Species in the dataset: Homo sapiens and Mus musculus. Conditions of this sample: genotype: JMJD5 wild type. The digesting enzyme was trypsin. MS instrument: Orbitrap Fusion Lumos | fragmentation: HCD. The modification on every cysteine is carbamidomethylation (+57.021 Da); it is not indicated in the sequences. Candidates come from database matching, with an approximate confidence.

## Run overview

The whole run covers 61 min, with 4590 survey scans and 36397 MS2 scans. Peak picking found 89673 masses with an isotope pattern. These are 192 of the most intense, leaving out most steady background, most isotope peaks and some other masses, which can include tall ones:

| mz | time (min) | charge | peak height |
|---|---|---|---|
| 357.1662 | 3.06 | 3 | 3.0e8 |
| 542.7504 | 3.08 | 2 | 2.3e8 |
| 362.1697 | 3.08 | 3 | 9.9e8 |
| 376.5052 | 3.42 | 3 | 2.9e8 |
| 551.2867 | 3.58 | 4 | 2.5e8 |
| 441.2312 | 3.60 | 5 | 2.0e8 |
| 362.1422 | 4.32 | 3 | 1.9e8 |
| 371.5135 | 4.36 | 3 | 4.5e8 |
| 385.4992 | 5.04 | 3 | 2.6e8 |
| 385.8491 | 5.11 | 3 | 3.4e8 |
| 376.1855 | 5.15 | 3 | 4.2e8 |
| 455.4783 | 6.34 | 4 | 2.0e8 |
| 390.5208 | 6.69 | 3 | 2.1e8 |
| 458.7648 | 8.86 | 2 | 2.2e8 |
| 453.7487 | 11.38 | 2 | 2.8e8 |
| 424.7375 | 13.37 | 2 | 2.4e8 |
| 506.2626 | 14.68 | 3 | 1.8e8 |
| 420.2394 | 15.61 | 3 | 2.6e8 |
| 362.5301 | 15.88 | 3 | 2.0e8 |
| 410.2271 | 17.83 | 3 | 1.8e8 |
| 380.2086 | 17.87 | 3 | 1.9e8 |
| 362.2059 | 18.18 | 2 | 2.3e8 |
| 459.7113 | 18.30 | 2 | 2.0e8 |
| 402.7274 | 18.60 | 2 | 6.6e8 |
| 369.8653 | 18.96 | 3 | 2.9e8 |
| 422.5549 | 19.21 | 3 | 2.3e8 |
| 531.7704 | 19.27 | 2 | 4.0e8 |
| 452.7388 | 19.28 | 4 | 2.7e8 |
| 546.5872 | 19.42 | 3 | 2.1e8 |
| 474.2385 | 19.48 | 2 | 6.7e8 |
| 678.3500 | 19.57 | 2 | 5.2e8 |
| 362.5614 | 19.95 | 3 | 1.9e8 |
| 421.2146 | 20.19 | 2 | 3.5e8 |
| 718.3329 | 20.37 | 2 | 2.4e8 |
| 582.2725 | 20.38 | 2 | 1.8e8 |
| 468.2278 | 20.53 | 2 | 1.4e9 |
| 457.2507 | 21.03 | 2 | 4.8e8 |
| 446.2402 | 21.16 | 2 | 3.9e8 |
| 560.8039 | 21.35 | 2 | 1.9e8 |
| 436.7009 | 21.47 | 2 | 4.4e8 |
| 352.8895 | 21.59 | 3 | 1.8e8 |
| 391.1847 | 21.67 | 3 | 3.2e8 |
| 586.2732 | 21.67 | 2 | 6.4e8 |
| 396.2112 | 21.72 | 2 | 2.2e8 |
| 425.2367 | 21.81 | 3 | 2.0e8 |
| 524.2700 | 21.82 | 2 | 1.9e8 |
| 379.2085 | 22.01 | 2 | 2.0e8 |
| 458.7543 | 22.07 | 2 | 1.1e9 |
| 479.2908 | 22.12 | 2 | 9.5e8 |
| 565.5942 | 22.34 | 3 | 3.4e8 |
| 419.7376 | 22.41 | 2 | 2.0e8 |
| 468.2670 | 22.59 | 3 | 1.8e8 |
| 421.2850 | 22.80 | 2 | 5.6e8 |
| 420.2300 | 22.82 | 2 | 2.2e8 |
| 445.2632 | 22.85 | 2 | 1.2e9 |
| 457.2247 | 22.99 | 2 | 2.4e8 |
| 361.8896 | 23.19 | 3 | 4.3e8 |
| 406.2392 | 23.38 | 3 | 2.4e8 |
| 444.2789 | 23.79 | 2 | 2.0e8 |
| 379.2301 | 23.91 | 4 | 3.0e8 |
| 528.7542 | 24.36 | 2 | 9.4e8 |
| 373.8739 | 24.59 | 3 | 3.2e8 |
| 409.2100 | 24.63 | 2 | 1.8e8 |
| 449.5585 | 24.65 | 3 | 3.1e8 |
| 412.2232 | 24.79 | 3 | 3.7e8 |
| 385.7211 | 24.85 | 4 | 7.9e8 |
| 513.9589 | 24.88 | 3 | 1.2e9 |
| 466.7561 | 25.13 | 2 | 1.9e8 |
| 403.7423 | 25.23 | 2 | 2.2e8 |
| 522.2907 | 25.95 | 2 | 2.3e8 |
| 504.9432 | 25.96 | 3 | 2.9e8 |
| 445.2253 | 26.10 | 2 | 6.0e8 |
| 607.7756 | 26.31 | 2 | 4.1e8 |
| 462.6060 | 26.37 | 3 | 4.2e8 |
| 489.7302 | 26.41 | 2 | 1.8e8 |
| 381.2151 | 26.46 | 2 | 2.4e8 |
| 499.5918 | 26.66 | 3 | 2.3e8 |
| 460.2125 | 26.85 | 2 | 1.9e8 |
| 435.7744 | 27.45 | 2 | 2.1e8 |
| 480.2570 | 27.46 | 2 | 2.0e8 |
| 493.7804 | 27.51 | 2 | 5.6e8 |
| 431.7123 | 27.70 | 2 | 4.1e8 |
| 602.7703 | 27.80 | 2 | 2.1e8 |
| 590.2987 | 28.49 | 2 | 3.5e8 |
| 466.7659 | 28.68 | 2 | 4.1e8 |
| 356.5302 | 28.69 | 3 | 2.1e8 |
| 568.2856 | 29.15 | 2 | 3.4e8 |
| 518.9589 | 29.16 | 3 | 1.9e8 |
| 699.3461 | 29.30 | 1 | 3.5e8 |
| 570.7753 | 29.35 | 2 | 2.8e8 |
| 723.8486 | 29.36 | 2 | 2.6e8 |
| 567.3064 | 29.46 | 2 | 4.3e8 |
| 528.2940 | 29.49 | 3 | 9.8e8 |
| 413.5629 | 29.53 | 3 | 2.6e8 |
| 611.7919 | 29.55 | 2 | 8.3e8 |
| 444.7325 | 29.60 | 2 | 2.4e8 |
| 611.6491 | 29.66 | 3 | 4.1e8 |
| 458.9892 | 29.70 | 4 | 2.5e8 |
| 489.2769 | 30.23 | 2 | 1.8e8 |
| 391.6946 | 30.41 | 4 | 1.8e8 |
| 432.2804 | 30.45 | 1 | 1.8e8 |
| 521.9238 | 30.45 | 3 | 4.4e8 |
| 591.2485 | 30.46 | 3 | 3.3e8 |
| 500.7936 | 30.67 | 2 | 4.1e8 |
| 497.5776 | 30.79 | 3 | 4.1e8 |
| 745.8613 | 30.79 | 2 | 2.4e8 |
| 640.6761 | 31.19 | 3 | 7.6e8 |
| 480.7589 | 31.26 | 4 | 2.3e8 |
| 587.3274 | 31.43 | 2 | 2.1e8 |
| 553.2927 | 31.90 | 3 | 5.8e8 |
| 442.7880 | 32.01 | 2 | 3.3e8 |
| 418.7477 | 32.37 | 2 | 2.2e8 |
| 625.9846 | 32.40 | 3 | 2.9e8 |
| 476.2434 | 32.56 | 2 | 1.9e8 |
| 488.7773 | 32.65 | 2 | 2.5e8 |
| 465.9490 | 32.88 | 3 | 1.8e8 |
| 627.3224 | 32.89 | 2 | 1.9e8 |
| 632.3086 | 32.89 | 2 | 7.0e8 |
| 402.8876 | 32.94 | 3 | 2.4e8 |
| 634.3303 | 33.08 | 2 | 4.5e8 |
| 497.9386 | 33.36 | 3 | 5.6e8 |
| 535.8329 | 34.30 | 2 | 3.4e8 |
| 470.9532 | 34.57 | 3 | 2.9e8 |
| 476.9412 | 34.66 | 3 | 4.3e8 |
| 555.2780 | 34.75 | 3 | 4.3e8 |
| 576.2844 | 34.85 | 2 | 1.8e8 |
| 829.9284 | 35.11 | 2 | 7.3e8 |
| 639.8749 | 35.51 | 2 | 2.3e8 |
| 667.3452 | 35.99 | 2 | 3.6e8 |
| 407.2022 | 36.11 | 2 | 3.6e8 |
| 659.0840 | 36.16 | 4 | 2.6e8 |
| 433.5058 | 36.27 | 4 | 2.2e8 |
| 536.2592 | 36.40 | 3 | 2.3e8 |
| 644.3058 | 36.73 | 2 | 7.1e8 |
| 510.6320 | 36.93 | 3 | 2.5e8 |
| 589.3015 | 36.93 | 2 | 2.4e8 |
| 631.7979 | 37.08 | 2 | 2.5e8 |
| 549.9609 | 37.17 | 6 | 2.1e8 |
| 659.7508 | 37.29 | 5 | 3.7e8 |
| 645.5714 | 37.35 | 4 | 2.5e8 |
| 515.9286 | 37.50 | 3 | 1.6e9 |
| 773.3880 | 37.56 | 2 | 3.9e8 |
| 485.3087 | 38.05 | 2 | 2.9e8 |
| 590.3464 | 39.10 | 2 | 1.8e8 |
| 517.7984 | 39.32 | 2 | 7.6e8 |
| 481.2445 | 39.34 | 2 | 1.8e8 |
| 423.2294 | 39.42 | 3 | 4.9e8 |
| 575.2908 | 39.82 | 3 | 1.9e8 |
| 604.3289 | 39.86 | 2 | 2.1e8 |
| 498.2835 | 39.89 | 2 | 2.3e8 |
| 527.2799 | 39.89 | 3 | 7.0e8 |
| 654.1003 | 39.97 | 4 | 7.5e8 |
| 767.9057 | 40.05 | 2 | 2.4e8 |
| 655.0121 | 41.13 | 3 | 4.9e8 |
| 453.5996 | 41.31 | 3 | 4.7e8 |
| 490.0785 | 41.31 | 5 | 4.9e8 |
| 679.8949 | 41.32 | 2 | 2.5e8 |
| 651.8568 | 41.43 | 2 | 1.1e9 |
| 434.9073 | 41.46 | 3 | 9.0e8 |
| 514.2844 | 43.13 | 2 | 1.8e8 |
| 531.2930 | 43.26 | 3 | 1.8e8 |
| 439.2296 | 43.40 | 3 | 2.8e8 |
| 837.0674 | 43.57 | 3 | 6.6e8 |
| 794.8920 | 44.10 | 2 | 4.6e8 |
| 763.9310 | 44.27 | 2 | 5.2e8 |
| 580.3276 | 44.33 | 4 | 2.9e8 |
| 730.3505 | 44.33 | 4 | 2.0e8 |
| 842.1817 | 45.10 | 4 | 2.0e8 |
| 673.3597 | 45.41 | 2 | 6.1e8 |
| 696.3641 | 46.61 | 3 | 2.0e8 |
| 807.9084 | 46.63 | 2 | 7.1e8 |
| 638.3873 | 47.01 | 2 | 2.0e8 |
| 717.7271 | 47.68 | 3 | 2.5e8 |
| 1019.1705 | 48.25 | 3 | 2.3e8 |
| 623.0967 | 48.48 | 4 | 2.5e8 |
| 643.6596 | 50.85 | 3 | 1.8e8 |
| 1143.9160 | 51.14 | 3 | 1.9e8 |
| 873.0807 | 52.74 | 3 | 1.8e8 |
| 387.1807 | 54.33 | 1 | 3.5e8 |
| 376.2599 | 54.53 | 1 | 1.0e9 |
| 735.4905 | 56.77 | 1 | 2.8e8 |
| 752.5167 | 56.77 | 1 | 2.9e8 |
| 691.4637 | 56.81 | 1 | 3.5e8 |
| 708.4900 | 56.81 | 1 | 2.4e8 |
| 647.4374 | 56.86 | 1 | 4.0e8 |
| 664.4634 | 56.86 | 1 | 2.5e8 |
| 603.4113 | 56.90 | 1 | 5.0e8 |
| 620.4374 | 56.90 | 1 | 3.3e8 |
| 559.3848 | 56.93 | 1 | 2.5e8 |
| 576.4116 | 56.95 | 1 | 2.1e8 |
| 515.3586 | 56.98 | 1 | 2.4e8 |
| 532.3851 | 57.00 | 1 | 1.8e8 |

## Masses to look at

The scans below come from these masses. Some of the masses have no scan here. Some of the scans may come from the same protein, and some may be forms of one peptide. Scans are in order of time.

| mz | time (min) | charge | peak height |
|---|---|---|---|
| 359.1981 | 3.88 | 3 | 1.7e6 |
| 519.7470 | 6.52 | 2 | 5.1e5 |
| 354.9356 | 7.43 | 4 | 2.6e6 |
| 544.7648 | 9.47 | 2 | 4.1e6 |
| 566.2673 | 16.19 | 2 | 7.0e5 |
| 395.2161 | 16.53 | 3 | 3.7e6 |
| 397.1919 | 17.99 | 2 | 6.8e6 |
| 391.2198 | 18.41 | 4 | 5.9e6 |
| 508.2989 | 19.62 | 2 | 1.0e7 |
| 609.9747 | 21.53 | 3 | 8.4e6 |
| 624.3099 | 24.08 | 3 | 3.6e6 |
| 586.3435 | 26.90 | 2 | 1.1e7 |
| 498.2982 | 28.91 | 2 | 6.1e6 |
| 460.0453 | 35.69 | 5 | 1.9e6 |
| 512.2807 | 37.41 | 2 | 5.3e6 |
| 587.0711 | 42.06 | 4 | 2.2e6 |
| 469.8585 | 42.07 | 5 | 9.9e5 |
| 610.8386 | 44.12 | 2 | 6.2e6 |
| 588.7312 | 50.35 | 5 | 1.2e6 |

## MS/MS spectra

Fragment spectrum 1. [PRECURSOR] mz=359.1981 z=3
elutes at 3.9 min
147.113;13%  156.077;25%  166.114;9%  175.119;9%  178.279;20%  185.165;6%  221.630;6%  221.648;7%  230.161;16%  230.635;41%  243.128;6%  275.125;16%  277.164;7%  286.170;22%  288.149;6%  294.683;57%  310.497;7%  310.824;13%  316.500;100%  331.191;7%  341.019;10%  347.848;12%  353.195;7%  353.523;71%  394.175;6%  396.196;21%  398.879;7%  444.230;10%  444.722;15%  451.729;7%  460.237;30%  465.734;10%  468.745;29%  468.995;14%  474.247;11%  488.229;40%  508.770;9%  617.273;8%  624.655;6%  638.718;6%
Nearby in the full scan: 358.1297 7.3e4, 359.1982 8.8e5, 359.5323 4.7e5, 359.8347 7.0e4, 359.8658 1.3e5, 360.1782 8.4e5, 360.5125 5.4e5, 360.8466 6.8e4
Marked peaks: y(1)+ = 147.113, y(3)++ = 230.161, y(4)++ = 294.683, b(2)+ = 288.149, b(4)+ = 488.229, b(5)+ = 617.273, y(3)-NH3++ = 221.648, y(4)-NH3++ = 286.170, y(7)-NH3++ = 451.729, a(3)+ = 331.191, a(4)+ = 460.237, precursor-H2O+++ = 353.195, precursor-NH3+++ = 353.523
Peptide: RMAEERRK (almost certain, 98%)
From: Microfibrillar-associated protein 1 (MFAP1, P55081) (or a close relative)

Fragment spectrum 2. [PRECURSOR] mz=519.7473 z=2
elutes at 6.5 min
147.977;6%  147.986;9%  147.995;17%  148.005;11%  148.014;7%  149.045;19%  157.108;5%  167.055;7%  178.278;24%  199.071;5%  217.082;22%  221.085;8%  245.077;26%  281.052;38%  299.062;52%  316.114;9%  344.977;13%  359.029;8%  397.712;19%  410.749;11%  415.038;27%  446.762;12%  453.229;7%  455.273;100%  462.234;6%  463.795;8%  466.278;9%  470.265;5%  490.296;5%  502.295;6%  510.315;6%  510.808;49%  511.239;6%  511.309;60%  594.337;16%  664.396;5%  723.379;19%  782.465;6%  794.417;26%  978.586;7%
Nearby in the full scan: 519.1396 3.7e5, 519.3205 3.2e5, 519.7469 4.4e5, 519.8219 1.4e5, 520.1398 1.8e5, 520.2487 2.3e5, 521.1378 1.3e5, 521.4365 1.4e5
Marked peaks: y(3)+ = 466.278, y(4)+ = 594.337, y(5)+ = 723.379, y(6)+ = 794.417, y(6)++ = 397.712, y(7)++ = 462.234, b(2)+ = 245.077, b(3)+ = 316.114, y(7)-H2O++ = 453.229, a(2)+ = 217.082, precursor-NH3++ = 511.239
Peptide: DEAEQYRK (almost certain, 99%)
From: Splicing factor 3B subunit 1 (SF3B1, O75533)

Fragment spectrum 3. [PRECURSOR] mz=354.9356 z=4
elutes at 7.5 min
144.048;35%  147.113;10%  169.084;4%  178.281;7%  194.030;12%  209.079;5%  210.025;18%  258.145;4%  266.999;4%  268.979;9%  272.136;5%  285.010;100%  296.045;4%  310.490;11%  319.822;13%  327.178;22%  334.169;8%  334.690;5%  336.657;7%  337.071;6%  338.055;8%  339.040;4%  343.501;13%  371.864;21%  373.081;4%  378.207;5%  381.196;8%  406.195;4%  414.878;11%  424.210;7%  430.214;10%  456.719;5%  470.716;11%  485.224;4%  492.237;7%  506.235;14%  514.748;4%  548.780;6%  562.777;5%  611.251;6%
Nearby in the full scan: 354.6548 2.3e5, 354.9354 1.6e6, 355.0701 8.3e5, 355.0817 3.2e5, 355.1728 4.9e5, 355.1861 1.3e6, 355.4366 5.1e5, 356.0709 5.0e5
Marked peaks: y(1)+ = 147.113, b(2)+ = 272.136, b(5)++ = 336.657, b(7)+++ = 319.822, b(8)++ = 514.748, b(8)+++ = 343.501, b(9)+++ = 381.196, b(10)+++ = 424.210, y(2)-H2O+ = 258.145, b(6)-NH3++ = 406.195, b(7)-NH3++ = 470.716, b(8)-NH3++ = 506.235, b(9)-NH3++ = 562.777
Peptide: RDREDREALEK (almost certain, 98%)
From: Microfibrillar-associated protein 1 (MFAP1, P55081)

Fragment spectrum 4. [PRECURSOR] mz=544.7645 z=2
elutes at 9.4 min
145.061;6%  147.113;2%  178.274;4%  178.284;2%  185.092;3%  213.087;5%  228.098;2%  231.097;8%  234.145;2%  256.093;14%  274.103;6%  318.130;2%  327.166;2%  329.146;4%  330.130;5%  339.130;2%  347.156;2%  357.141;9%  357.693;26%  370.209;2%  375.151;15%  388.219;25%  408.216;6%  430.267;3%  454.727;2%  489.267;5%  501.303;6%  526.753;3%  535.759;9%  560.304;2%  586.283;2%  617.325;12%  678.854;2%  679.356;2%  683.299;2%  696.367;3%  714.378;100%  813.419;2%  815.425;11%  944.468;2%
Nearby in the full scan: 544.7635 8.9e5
Marked peaks: y(1)+ = 147.113, y(2)+ = 234.145, y(4)+ = 388.219, y(5)+ = 489.267, y(6)+ = 560.304, y(7)+ = 617.325, y(8)+ = 714.378, y(8)++ = 357.693, y(9)+ = 815.425, y(9)++ = 408.216, y(10)+ = 944.468, b(2)+ = 145.061, b(3)+ = 274.103, b(4)+ = 375.151, y(4)-H2O+ = 370.209, y(8)-H2O+ = 696.367, b(3)-H2O+ = 256.093, b(4)-H2O+ = 357.141, b(8)-H2O+ = 683.299, a(4)+ = 347.156, precursor-H2O++ = 535.759, int. ET-H2O = 213.087, int. ET = 231.097, int. SET = 318.130, int. TPGA = 327.166
Peptide: GSETPGATPGSK (almost certain, 99%)
From: Splicing factor 3B subunit 1 (SF3B1, O75533)

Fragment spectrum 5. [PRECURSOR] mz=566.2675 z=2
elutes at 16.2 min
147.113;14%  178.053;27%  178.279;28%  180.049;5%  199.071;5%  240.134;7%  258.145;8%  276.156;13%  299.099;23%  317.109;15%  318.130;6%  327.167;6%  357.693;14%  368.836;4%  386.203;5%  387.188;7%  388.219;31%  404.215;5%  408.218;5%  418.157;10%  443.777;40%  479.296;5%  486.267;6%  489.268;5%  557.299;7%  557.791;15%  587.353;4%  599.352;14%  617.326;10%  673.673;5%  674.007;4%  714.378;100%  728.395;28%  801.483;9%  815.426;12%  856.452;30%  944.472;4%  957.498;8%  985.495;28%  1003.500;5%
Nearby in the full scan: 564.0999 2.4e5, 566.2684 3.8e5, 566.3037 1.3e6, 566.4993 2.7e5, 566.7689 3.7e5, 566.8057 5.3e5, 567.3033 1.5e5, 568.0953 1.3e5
Compared with scan 4, this peptide measures about 43.01 Da heavier. The peaks in common include that scan's y(4)+, y(5)+, y(7)+, y(8)+, y(8)++, y(9)+, y(9)++ and y(10)+. Shifted by that mass: that scan's b(3)+ to 317.109, b(4)+ to 418.157.
Marked peaks: y(1)+ = 147.113, y(4)+ = 388.219, y(5)+ = 489.268, y(7)+ = 617.326, y(8)+ = 714.378, y(8)++ = 357.693, y(9)+ = 815.426, y(9)++ = 408.218, y(10)+ = 944.472, b(3)+ = 317.109, b(4)+ = 418.157, b(3)-H2O+ = 299.099, int. SET = 318.130, int. TPGA = 327.167
Peptide: [+43.0058]-GSETPGATPGSK (highly likely, 85%)
From: Splicing factor 3B subunit 1 (SF3B1, O75533)

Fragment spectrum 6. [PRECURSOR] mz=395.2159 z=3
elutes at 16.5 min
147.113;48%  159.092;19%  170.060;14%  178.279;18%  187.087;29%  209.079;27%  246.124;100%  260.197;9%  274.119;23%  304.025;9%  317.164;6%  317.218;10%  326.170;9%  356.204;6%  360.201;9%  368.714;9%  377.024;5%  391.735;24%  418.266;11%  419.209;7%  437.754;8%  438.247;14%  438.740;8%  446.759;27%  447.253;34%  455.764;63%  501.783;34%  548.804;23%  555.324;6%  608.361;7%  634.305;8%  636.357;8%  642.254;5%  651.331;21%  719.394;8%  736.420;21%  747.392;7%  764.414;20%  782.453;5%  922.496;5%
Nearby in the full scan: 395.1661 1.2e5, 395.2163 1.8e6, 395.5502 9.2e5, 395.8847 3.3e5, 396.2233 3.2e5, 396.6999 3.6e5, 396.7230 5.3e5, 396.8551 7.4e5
Marked peaks: y(1)+ = 147.113, y(2)+ = 260.197, y(3)+ = 317.218, y(4)+ = 418.266, y(5)+ = 555.324, y(7)++ = 391.735, y(8)++ = 455.764, y(9)++ = 548.804, b(2)+ = 274.119, y(8)-H2O++ = 446.759, y(8)-NH3++ = 447.253, a(2)+ = 246.124, int. QAR = 356.204, W immonium = 159.092
Peptide: SWQARHTGIK (almost certain, 99%)
From: Splicing factor 3B subunit 1 (SF3B1, O75533)

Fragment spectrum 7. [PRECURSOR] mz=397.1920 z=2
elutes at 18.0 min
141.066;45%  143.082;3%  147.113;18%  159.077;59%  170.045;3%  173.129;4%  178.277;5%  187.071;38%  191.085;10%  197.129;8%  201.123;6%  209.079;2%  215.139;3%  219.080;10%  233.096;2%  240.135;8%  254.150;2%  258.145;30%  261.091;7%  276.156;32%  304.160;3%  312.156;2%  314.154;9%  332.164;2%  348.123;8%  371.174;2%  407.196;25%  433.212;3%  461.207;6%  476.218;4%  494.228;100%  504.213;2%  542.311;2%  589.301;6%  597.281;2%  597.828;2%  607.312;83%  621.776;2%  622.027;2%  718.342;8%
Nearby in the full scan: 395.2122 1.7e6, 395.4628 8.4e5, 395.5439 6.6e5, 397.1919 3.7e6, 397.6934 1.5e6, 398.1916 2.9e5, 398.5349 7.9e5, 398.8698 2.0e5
Marked peaks: y(1)+ = 147.113, y(2)+ = 276.156, y(3)+ = 407.196, y(4)+ = 494.228, y(5)+ = 607.312, y(5)++ = 304.160, b(2)+ = 187.071, y(2)-H2O+ = 258.145, y(4)-H2O+ = 476.218, y(5)-H2O+ = 589.301, y(6)-H2O+ = 718.342, a(2)+ = 159.077, int. IS-CO = 173.129, int. SM-CO = 191.085, int. IS = 201.123, int. SM = 219.080, int. ME-CO = 233.096, int. ME = 261.091, int. ISM-H2O = 314.154, int. ISM = 332.164, int. SME = 348.123, int. EISM = 461.207
Peptide: GEISMEK (almost certain, 99%)
From: Microfibrillar-associated protein 1 (MFAP1, P55081) (or a close relative)

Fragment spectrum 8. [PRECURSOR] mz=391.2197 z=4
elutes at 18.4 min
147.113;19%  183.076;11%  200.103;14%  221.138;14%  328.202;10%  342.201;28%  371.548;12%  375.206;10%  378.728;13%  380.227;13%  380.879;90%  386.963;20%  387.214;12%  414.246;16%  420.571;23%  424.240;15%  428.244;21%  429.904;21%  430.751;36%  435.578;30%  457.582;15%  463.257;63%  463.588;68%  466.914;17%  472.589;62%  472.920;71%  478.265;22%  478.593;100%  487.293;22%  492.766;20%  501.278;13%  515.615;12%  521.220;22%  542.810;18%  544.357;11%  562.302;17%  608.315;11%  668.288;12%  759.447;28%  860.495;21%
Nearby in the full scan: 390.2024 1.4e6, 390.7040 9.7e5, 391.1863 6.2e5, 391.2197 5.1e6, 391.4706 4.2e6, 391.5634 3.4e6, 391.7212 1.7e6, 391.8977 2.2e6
Marked peaks: y(1)+ = 147.113, b(3)++ = 221.138, b(5)++ = 342.201, b(7)++ = 428.244, b(8)++ = 492.766, b(9)+++ = 380.879, b(10)+++ = 429.904, b(11)+++ = 472.589, b(3)-NH3+ = 424.240, b(9)-NH3++ = 562.302, precursor-NH3++++ = 386.963, precursor-NH3++++ isotope = 387.214, b(11)+++ isotope = 472.920
Peptide: RQRLETAERFQK (almost certain, 99%)
From: Mediator of RNA polymerase II transcription subunit 7 (MED7, O43513)

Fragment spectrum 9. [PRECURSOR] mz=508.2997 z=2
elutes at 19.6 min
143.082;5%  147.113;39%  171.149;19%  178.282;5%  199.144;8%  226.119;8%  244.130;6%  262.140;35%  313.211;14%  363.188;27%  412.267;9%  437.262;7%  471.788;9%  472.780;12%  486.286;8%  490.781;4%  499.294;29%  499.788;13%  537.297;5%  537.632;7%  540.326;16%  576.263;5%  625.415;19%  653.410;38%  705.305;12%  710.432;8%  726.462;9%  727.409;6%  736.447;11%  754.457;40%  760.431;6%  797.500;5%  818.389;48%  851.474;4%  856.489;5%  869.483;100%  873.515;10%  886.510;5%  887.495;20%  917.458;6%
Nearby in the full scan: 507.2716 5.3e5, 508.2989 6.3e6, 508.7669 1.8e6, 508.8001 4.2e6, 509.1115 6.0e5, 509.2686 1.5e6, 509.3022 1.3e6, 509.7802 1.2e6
Marked peaks: y(1)+ = 147.113, y(2)+ = 262.140, y(3)+ = 363.188, y(6)+ = 760.431, y(7)+ = 873.515, y(7)++ = 437.262, y(8)++ = 472.780, b(2)+ = 143.082, b(4)+ = 412.267, b(5)+ = 540.326, b(6)+ = 653.410, b(7)+ = 754.457, b(8)+ = 869.483, y(2)-H2O+ = 244.130, y(7)-NH3+ = 856.489, b(7)-H2O+ = 736.447, b(8)-H2O+ = 851.474, a(6)+ = 625.415, a(7)+ = 726.462, precursor-H2O++ = 499.294, precursor-NH3++ = 499.788
Peptide: AALRQITDK (almost certain, 99%)
From: Splicing factor 3B subunit 1 (SF3B1, O75533)
Apparently also in the isolation window: VVLEENGEK (2+, m/z 508.77): b(2)+ = 199.144, y(5)+ = 576.263, y(6)+ = 705.305, y(7)+ = 818.389, y(8)+ = 917.458

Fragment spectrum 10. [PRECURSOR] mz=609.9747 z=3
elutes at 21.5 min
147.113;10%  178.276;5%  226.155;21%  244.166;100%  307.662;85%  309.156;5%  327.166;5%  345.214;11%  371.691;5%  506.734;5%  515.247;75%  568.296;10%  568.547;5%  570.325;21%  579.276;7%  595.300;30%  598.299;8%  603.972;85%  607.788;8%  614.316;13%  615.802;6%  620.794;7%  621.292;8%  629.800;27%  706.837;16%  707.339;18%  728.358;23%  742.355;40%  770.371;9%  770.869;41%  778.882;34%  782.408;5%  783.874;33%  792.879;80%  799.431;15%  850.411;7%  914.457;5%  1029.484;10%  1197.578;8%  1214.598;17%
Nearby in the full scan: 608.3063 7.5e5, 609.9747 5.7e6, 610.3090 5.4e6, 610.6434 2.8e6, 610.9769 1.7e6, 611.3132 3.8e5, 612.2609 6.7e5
Marked peaks: y(1)+ = 147.113, y(2)+ = 244.166, y(3)+ = 345.214, y(6)+ = 570.325, y(8)+ = 799.431, y(12)+ = 1214.598, b(4)+ = 614.316, b(4)++ = 307.662, b(5)++ = 371.691, b(7)+ = 914.457, b(8)+ = 1029.484, b(8)++ = 515.247, b(9)++ = 579.276, b(10)++ = 629.800, b(12)++ = 706.837, b(13)++ = 742.355, b(14)++ = 792.879, y(2)-H2O+ = 226.155, y(8)-NH3+ = 782.408, y(12)-NH3+ = 1197.578, b(8)-NH3++ = 506.734, b(10)-H2O++ = 620.794, b(10)-NH3++ = 621.292, b(14)-H2O++ = 783.874, precursor-H2O+++ = 603.972, int. QTP-H2O = 309.156, int. QTP = 327.166, b(12)++ isotope = 707.339
Peptide: RRWDQTADQTPGATPK (almost certain, 99%)
From: Splicing factor 3B subunit 1 (SF3B1, O75533)

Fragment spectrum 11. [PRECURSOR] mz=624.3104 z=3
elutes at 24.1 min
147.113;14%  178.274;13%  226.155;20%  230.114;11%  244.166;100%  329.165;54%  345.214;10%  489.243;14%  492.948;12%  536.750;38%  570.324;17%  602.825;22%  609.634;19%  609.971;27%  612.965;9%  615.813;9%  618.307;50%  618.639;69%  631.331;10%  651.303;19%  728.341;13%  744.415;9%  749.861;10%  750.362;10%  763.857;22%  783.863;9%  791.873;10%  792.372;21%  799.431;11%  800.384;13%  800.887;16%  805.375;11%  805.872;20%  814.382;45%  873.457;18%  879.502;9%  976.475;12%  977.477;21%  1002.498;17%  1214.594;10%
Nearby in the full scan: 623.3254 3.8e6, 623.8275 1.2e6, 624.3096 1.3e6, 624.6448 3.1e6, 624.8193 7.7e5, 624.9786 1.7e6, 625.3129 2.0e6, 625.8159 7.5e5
Marked peaks: y(1)+ = 147.113, y(2)+ = 244.166, y(3)+ = 345.214, y(6)+ = 570.324, y(8)+ = 799.431, y(12)+ = 1214.594, b(4)++ = 329.165, b(8)++ = 536.750, b(10)++ = 651.303, b(12)++ = 728.341, b(13)++ = 763.857, b(14)++ = 814.382, y(2)-H2O+ = 226.155, b(14)-H2O++ = 805.375, b(14)-NH3++ = 805.872, precursor-H2O+++ = 618.307, precursor-NH3+++ = 618.639, int. QT = 230.114
Peptide: [+43.0058]-RRWDQTADQTPGATPK (less likely, 25%)
From: Splicing factor 3B subunit 1 (SF3B1, O75533), if the peptide is right

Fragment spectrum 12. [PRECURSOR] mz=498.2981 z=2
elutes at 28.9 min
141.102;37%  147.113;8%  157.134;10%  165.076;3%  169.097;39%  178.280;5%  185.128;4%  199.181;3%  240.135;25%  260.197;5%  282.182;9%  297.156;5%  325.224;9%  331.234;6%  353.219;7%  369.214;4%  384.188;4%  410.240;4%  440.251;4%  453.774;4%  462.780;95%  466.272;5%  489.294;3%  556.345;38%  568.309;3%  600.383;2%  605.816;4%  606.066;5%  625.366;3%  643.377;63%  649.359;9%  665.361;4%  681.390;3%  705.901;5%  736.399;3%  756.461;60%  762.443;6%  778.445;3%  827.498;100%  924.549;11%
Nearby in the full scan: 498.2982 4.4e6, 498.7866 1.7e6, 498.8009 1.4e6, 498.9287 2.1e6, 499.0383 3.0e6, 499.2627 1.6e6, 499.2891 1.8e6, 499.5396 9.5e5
Marked peaks: y(1)+ = 147.113, y(2)+ = 260.197, y(3)+ = 331.234, y(5)+ = 556.345, y(6)+ = 643.377, y(7)+ = 756.461, y(8)+ = 827.498, y(9)+ = 924.549, y(9)++ = 462.780, b(2)+ = 169.097, b(3)+ = 240.135, b(4)+ = 353.219, b(5)+ = 440.251, b(7)+ = 665.361, b(8)+ = 736.399, y(6)-H2O+ = 625.366, y(9)-H2O++ = 453.774, a(2)+ = 141.102, a(4)+ = 325.224, precursor-H2O++ = 489.294, int. AL-CO = 157.134, int. AL = 185.128, int. PAL = 282.182, int. PQA = 297.156, int. PALS = 369.214, int. SPQA = 384.188, int. PQAL = 410.240
Peptide: APALSPQALK (almost certain, 99%)
From: Small G protein signaling modulator 2 (SGSM2, O43147)

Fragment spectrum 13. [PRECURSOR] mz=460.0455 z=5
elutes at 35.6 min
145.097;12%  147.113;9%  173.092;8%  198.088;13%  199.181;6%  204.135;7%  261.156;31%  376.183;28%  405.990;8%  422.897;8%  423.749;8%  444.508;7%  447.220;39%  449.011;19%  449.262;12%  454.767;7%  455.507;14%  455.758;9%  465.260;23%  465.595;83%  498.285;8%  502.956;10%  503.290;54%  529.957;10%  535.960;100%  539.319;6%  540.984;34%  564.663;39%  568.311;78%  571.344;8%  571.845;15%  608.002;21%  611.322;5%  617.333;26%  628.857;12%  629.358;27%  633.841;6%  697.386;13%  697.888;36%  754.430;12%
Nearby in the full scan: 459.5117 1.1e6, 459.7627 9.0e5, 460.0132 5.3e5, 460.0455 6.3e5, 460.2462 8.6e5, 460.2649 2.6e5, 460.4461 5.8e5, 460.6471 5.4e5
Marked peaks: y(1)+ = 147.113, y(2)+ = 204.135, y(3)+ = 261.156, y(4)+ = 376.183, y(5)+ = 447.220, b(7)++ = 454.767, b(8)++ = 498.285, b(13)+++ = 535.960, b(14)+++ = 568.311, b(15)+++ = 617.333
Peptide: HRRTMIISPERLDPFADGGK (almost certain, 99%)
From: Splicing factor 3B subunit 1 (SF3B1, O75533)

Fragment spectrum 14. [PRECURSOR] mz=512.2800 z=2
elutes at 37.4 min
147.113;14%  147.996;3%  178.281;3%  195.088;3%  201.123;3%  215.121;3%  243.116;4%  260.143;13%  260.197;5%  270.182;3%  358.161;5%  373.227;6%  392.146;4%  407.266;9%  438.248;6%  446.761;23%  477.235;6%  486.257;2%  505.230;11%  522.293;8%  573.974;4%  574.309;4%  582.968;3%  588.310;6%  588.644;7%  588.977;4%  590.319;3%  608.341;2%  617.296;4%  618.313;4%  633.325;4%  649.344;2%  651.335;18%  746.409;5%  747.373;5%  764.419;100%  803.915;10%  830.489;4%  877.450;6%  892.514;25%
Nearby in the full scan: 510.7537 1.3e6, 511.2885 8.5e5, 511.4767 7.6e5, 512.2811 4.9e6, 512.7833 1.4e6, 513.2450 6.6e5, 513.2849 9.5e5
Marked peaks: y(1)+ = 147.113, y(2)+ = 260.197, y(3)+ = 407.266, y(4)+ = 522.293, y(5)+ = 651.335, y(6)+ = 764.419, y(7)+ = 892.514, y(7)++ = 446.761, b(2)+ = 260.143, b(3)+ = 373.227, b(5)+ = 617.296, b(7)+ = 877.450, y(5)-H2O+ = 633.325, y(6)-H2O+ = 746.409, y(7)-NH3++ = 438.248, b(2)-NH3+ = 243.116, int. LED = 358.161, int. EDF = 392.146, int. KLED = 486.257, int. LEDF = 505.230
Peptide: MKLEDFIK (almost certain, 99%)
From: IQ motif and SEC7 domain-containing protein 1 (IQSEC1, Q6DN90)

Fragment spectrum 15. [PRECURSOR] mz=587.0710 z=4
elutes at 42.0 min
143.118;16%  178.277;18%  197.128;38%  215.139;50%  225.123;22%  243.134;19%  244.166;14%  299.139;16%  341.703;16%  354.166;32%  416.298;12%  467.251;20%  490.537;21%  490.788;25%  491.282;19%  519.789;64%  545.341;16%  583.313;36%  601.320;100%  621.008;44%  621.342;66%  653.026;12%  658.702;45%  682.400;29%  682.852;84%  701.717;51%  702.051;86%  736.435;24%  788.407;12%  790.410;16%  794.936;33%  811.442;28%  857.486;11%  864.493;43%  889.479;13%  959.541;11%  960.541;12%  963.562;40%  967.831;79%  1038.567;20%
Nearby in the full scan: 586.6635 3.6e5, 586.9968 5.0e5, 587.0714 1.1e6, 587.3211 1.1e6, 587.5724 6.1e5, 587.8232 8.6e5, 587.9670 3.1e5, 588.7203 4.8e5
Marked peaks: y(3)+ = 416.298, y(4)+ = 545.341, y(5)+ = 682.400, y(5)++ = 341.703, y(6)+ = 811.442, y(9)+ = 1038.567, y(9)++ = 519.789, y(10)++ = 601.320, y(14)+++ = 583.313, y(15)+++ = 621.008, y(16)+++ = 658.702, y(17)+++ = 701.717, b(2)+ = 243.134, b(2)-H2O+ = 225.123, b(3)-H2O+ = 354.166, b(4)-H2O+ = 467.251, b(6)-H2O+ = 736.435, b(7)-H2O+ = 864.493, b(8)-H2O+ = 963.562, a(2)+ = 215.139, y(15)+++ isotope = 621.342, y(17)+++ isotope = 702.051
Peptide: ELELLRQVYYGGIEHEIRK (almost certain, 99%)
From: Small G protein signaling modulator 2 (SGSM2, O43147)

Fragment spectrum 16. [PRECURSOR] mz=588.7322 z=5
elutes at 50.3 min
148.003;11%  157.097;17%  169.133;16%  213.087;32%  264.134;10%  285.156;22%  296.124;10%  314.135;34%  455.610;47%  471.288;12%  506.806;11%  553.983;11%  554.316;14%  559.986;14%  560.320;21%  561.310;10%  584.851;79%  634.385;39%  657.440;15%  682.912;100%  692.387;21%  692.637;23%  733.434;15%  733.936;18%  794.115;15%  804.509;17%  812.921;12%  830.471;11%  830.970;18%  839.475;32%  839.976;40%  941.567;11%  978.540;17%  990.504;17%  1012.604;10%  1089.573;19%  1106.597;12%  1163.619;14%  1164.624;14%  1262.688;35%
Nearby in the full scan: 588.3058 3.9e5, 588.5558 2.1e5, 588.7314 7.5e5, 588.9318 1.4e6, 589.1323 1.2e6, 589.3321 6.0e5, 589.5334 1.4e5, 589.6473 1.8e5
Marked peaks: y(5)+ = 657.440, y(6)+ = 804.509, y(7)+ = 941.567, y(7)++ = 471.288, y(8)+ = 1012.604, y(8)++ = 506.806, y(10)++ = 584.851, y(11)++ = 634.385, y(12)++ = 682.912, y(12)+++ = 455.610, y(13)++ = 733.434, y(15)++ = 839.475, y(15)+++ = 559.986, b(2)+ = 157.097, b(3)+ = 285.156, b(10)+ = 1163.619, b(11)+ = 1262.688, y(15)-H2O++ = 830.471, int. PD = 213.087, int. PDT-H2O = 296.124, int. PDT = 314.135, int. PVGVAH = 561.310, y(15)+++ isotope = 560.320, y(13)++ isotope = 733.936, y(15)-H2O++ isotope = 830.970, y(15)++ isotope = 839.976, b(10)+ isotope = 1164.624
Peptide: GVQYLIERGFVPDTPVGVAHFLLQRK (almost certain, 99%)
From: IQ motif and SEC7 domain-containing protein 1 (IQSEC1, Q6DN90)

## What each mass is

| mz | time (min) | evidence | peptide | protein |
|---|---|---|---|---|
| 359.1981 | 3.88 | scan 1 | RMAEERRK | MFAP1 (or a close relative) |
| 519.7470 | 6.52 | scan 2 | DEAEQYRK | SF3B1 |
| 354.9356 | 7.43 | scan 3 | RDREDREALEK | MFAP1 |
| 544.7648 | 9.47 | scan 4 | GSETPGATPGSK | SF3B1 |
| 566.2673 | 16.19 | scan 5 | [+43.0058]-GSETPGATPGSK | SF3B1 |
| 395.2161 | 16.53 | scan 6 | SWQARHTGIK | SF3B1 |
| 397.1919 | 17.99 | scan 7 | GEISMEK | MFAP1 (or a close relative) |
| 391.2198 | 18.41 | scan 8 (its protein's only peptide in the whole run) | RQRLETAERFQK | MED7 (rests on one peptide) |
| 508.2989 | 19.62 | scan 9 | AALRQITDK | SF3B1 |
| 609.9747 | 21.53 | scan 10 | RRWDQTADQTPGATPK | SF3B1 |
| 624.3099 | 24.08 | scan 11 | [+43.0058]-RRWDQTADQTPGATPK (only a guess) | SF3B1, if the peptide is right |
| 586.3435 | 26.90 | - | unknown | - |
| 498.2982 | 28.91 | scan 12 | APALSPQALK | SGSM2 |
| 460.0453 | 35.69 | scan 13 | HRRTMIISPERLDPFADGGK | SF3B1 |
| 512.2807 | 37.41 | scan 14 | MKLEDFIK | IQSEC1 |
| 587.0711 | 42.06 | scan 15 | ELELLRQVYYGGIEHEIRK | SGSM2 |
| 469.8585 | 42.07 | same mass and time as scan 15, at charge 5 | ELELLRQVYYGGIEHEIRK | SGSM2 |
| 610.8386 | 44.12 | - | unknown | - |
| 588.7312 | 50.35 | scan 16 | GVQYLIERGFVPDTPVGVAHFLLQRK | IQSEC1 |

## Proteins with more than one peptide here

- Scans 1, 3 and 7: 3 peptides of Microfibrillar-associated protein 1 (MFAP1, P55081). These scans cover residues 27-33, 231-238 and 289-299 of its 439 residues. 2 of the peptides could also come from a close relative.
- Scans 2, 4, 5, 6, 9, 10 and 13: 6 peptides of Splicing factor 3B subunit 1 (SF3B1, O75533). These scans cover residues 122-141, 198-213, 241-252, 514-522, 657-666 and 859-866 of its 1304 residues. Scan 11 may belong here too.
- Scans 12 and 15: 2 peptides of Small G protein signaling modulator 2 (SGSM2, O43147). These scans cover residues 119-128 and 555-573 of its 1006 residues.
- Scans 14 and 16: 2 peptides of IQ motif and SEC7 domain-containing protein 1 (IQSEC1, Q6DN90). These scans cover residues 542-567 and 677-684 of its 963 residues.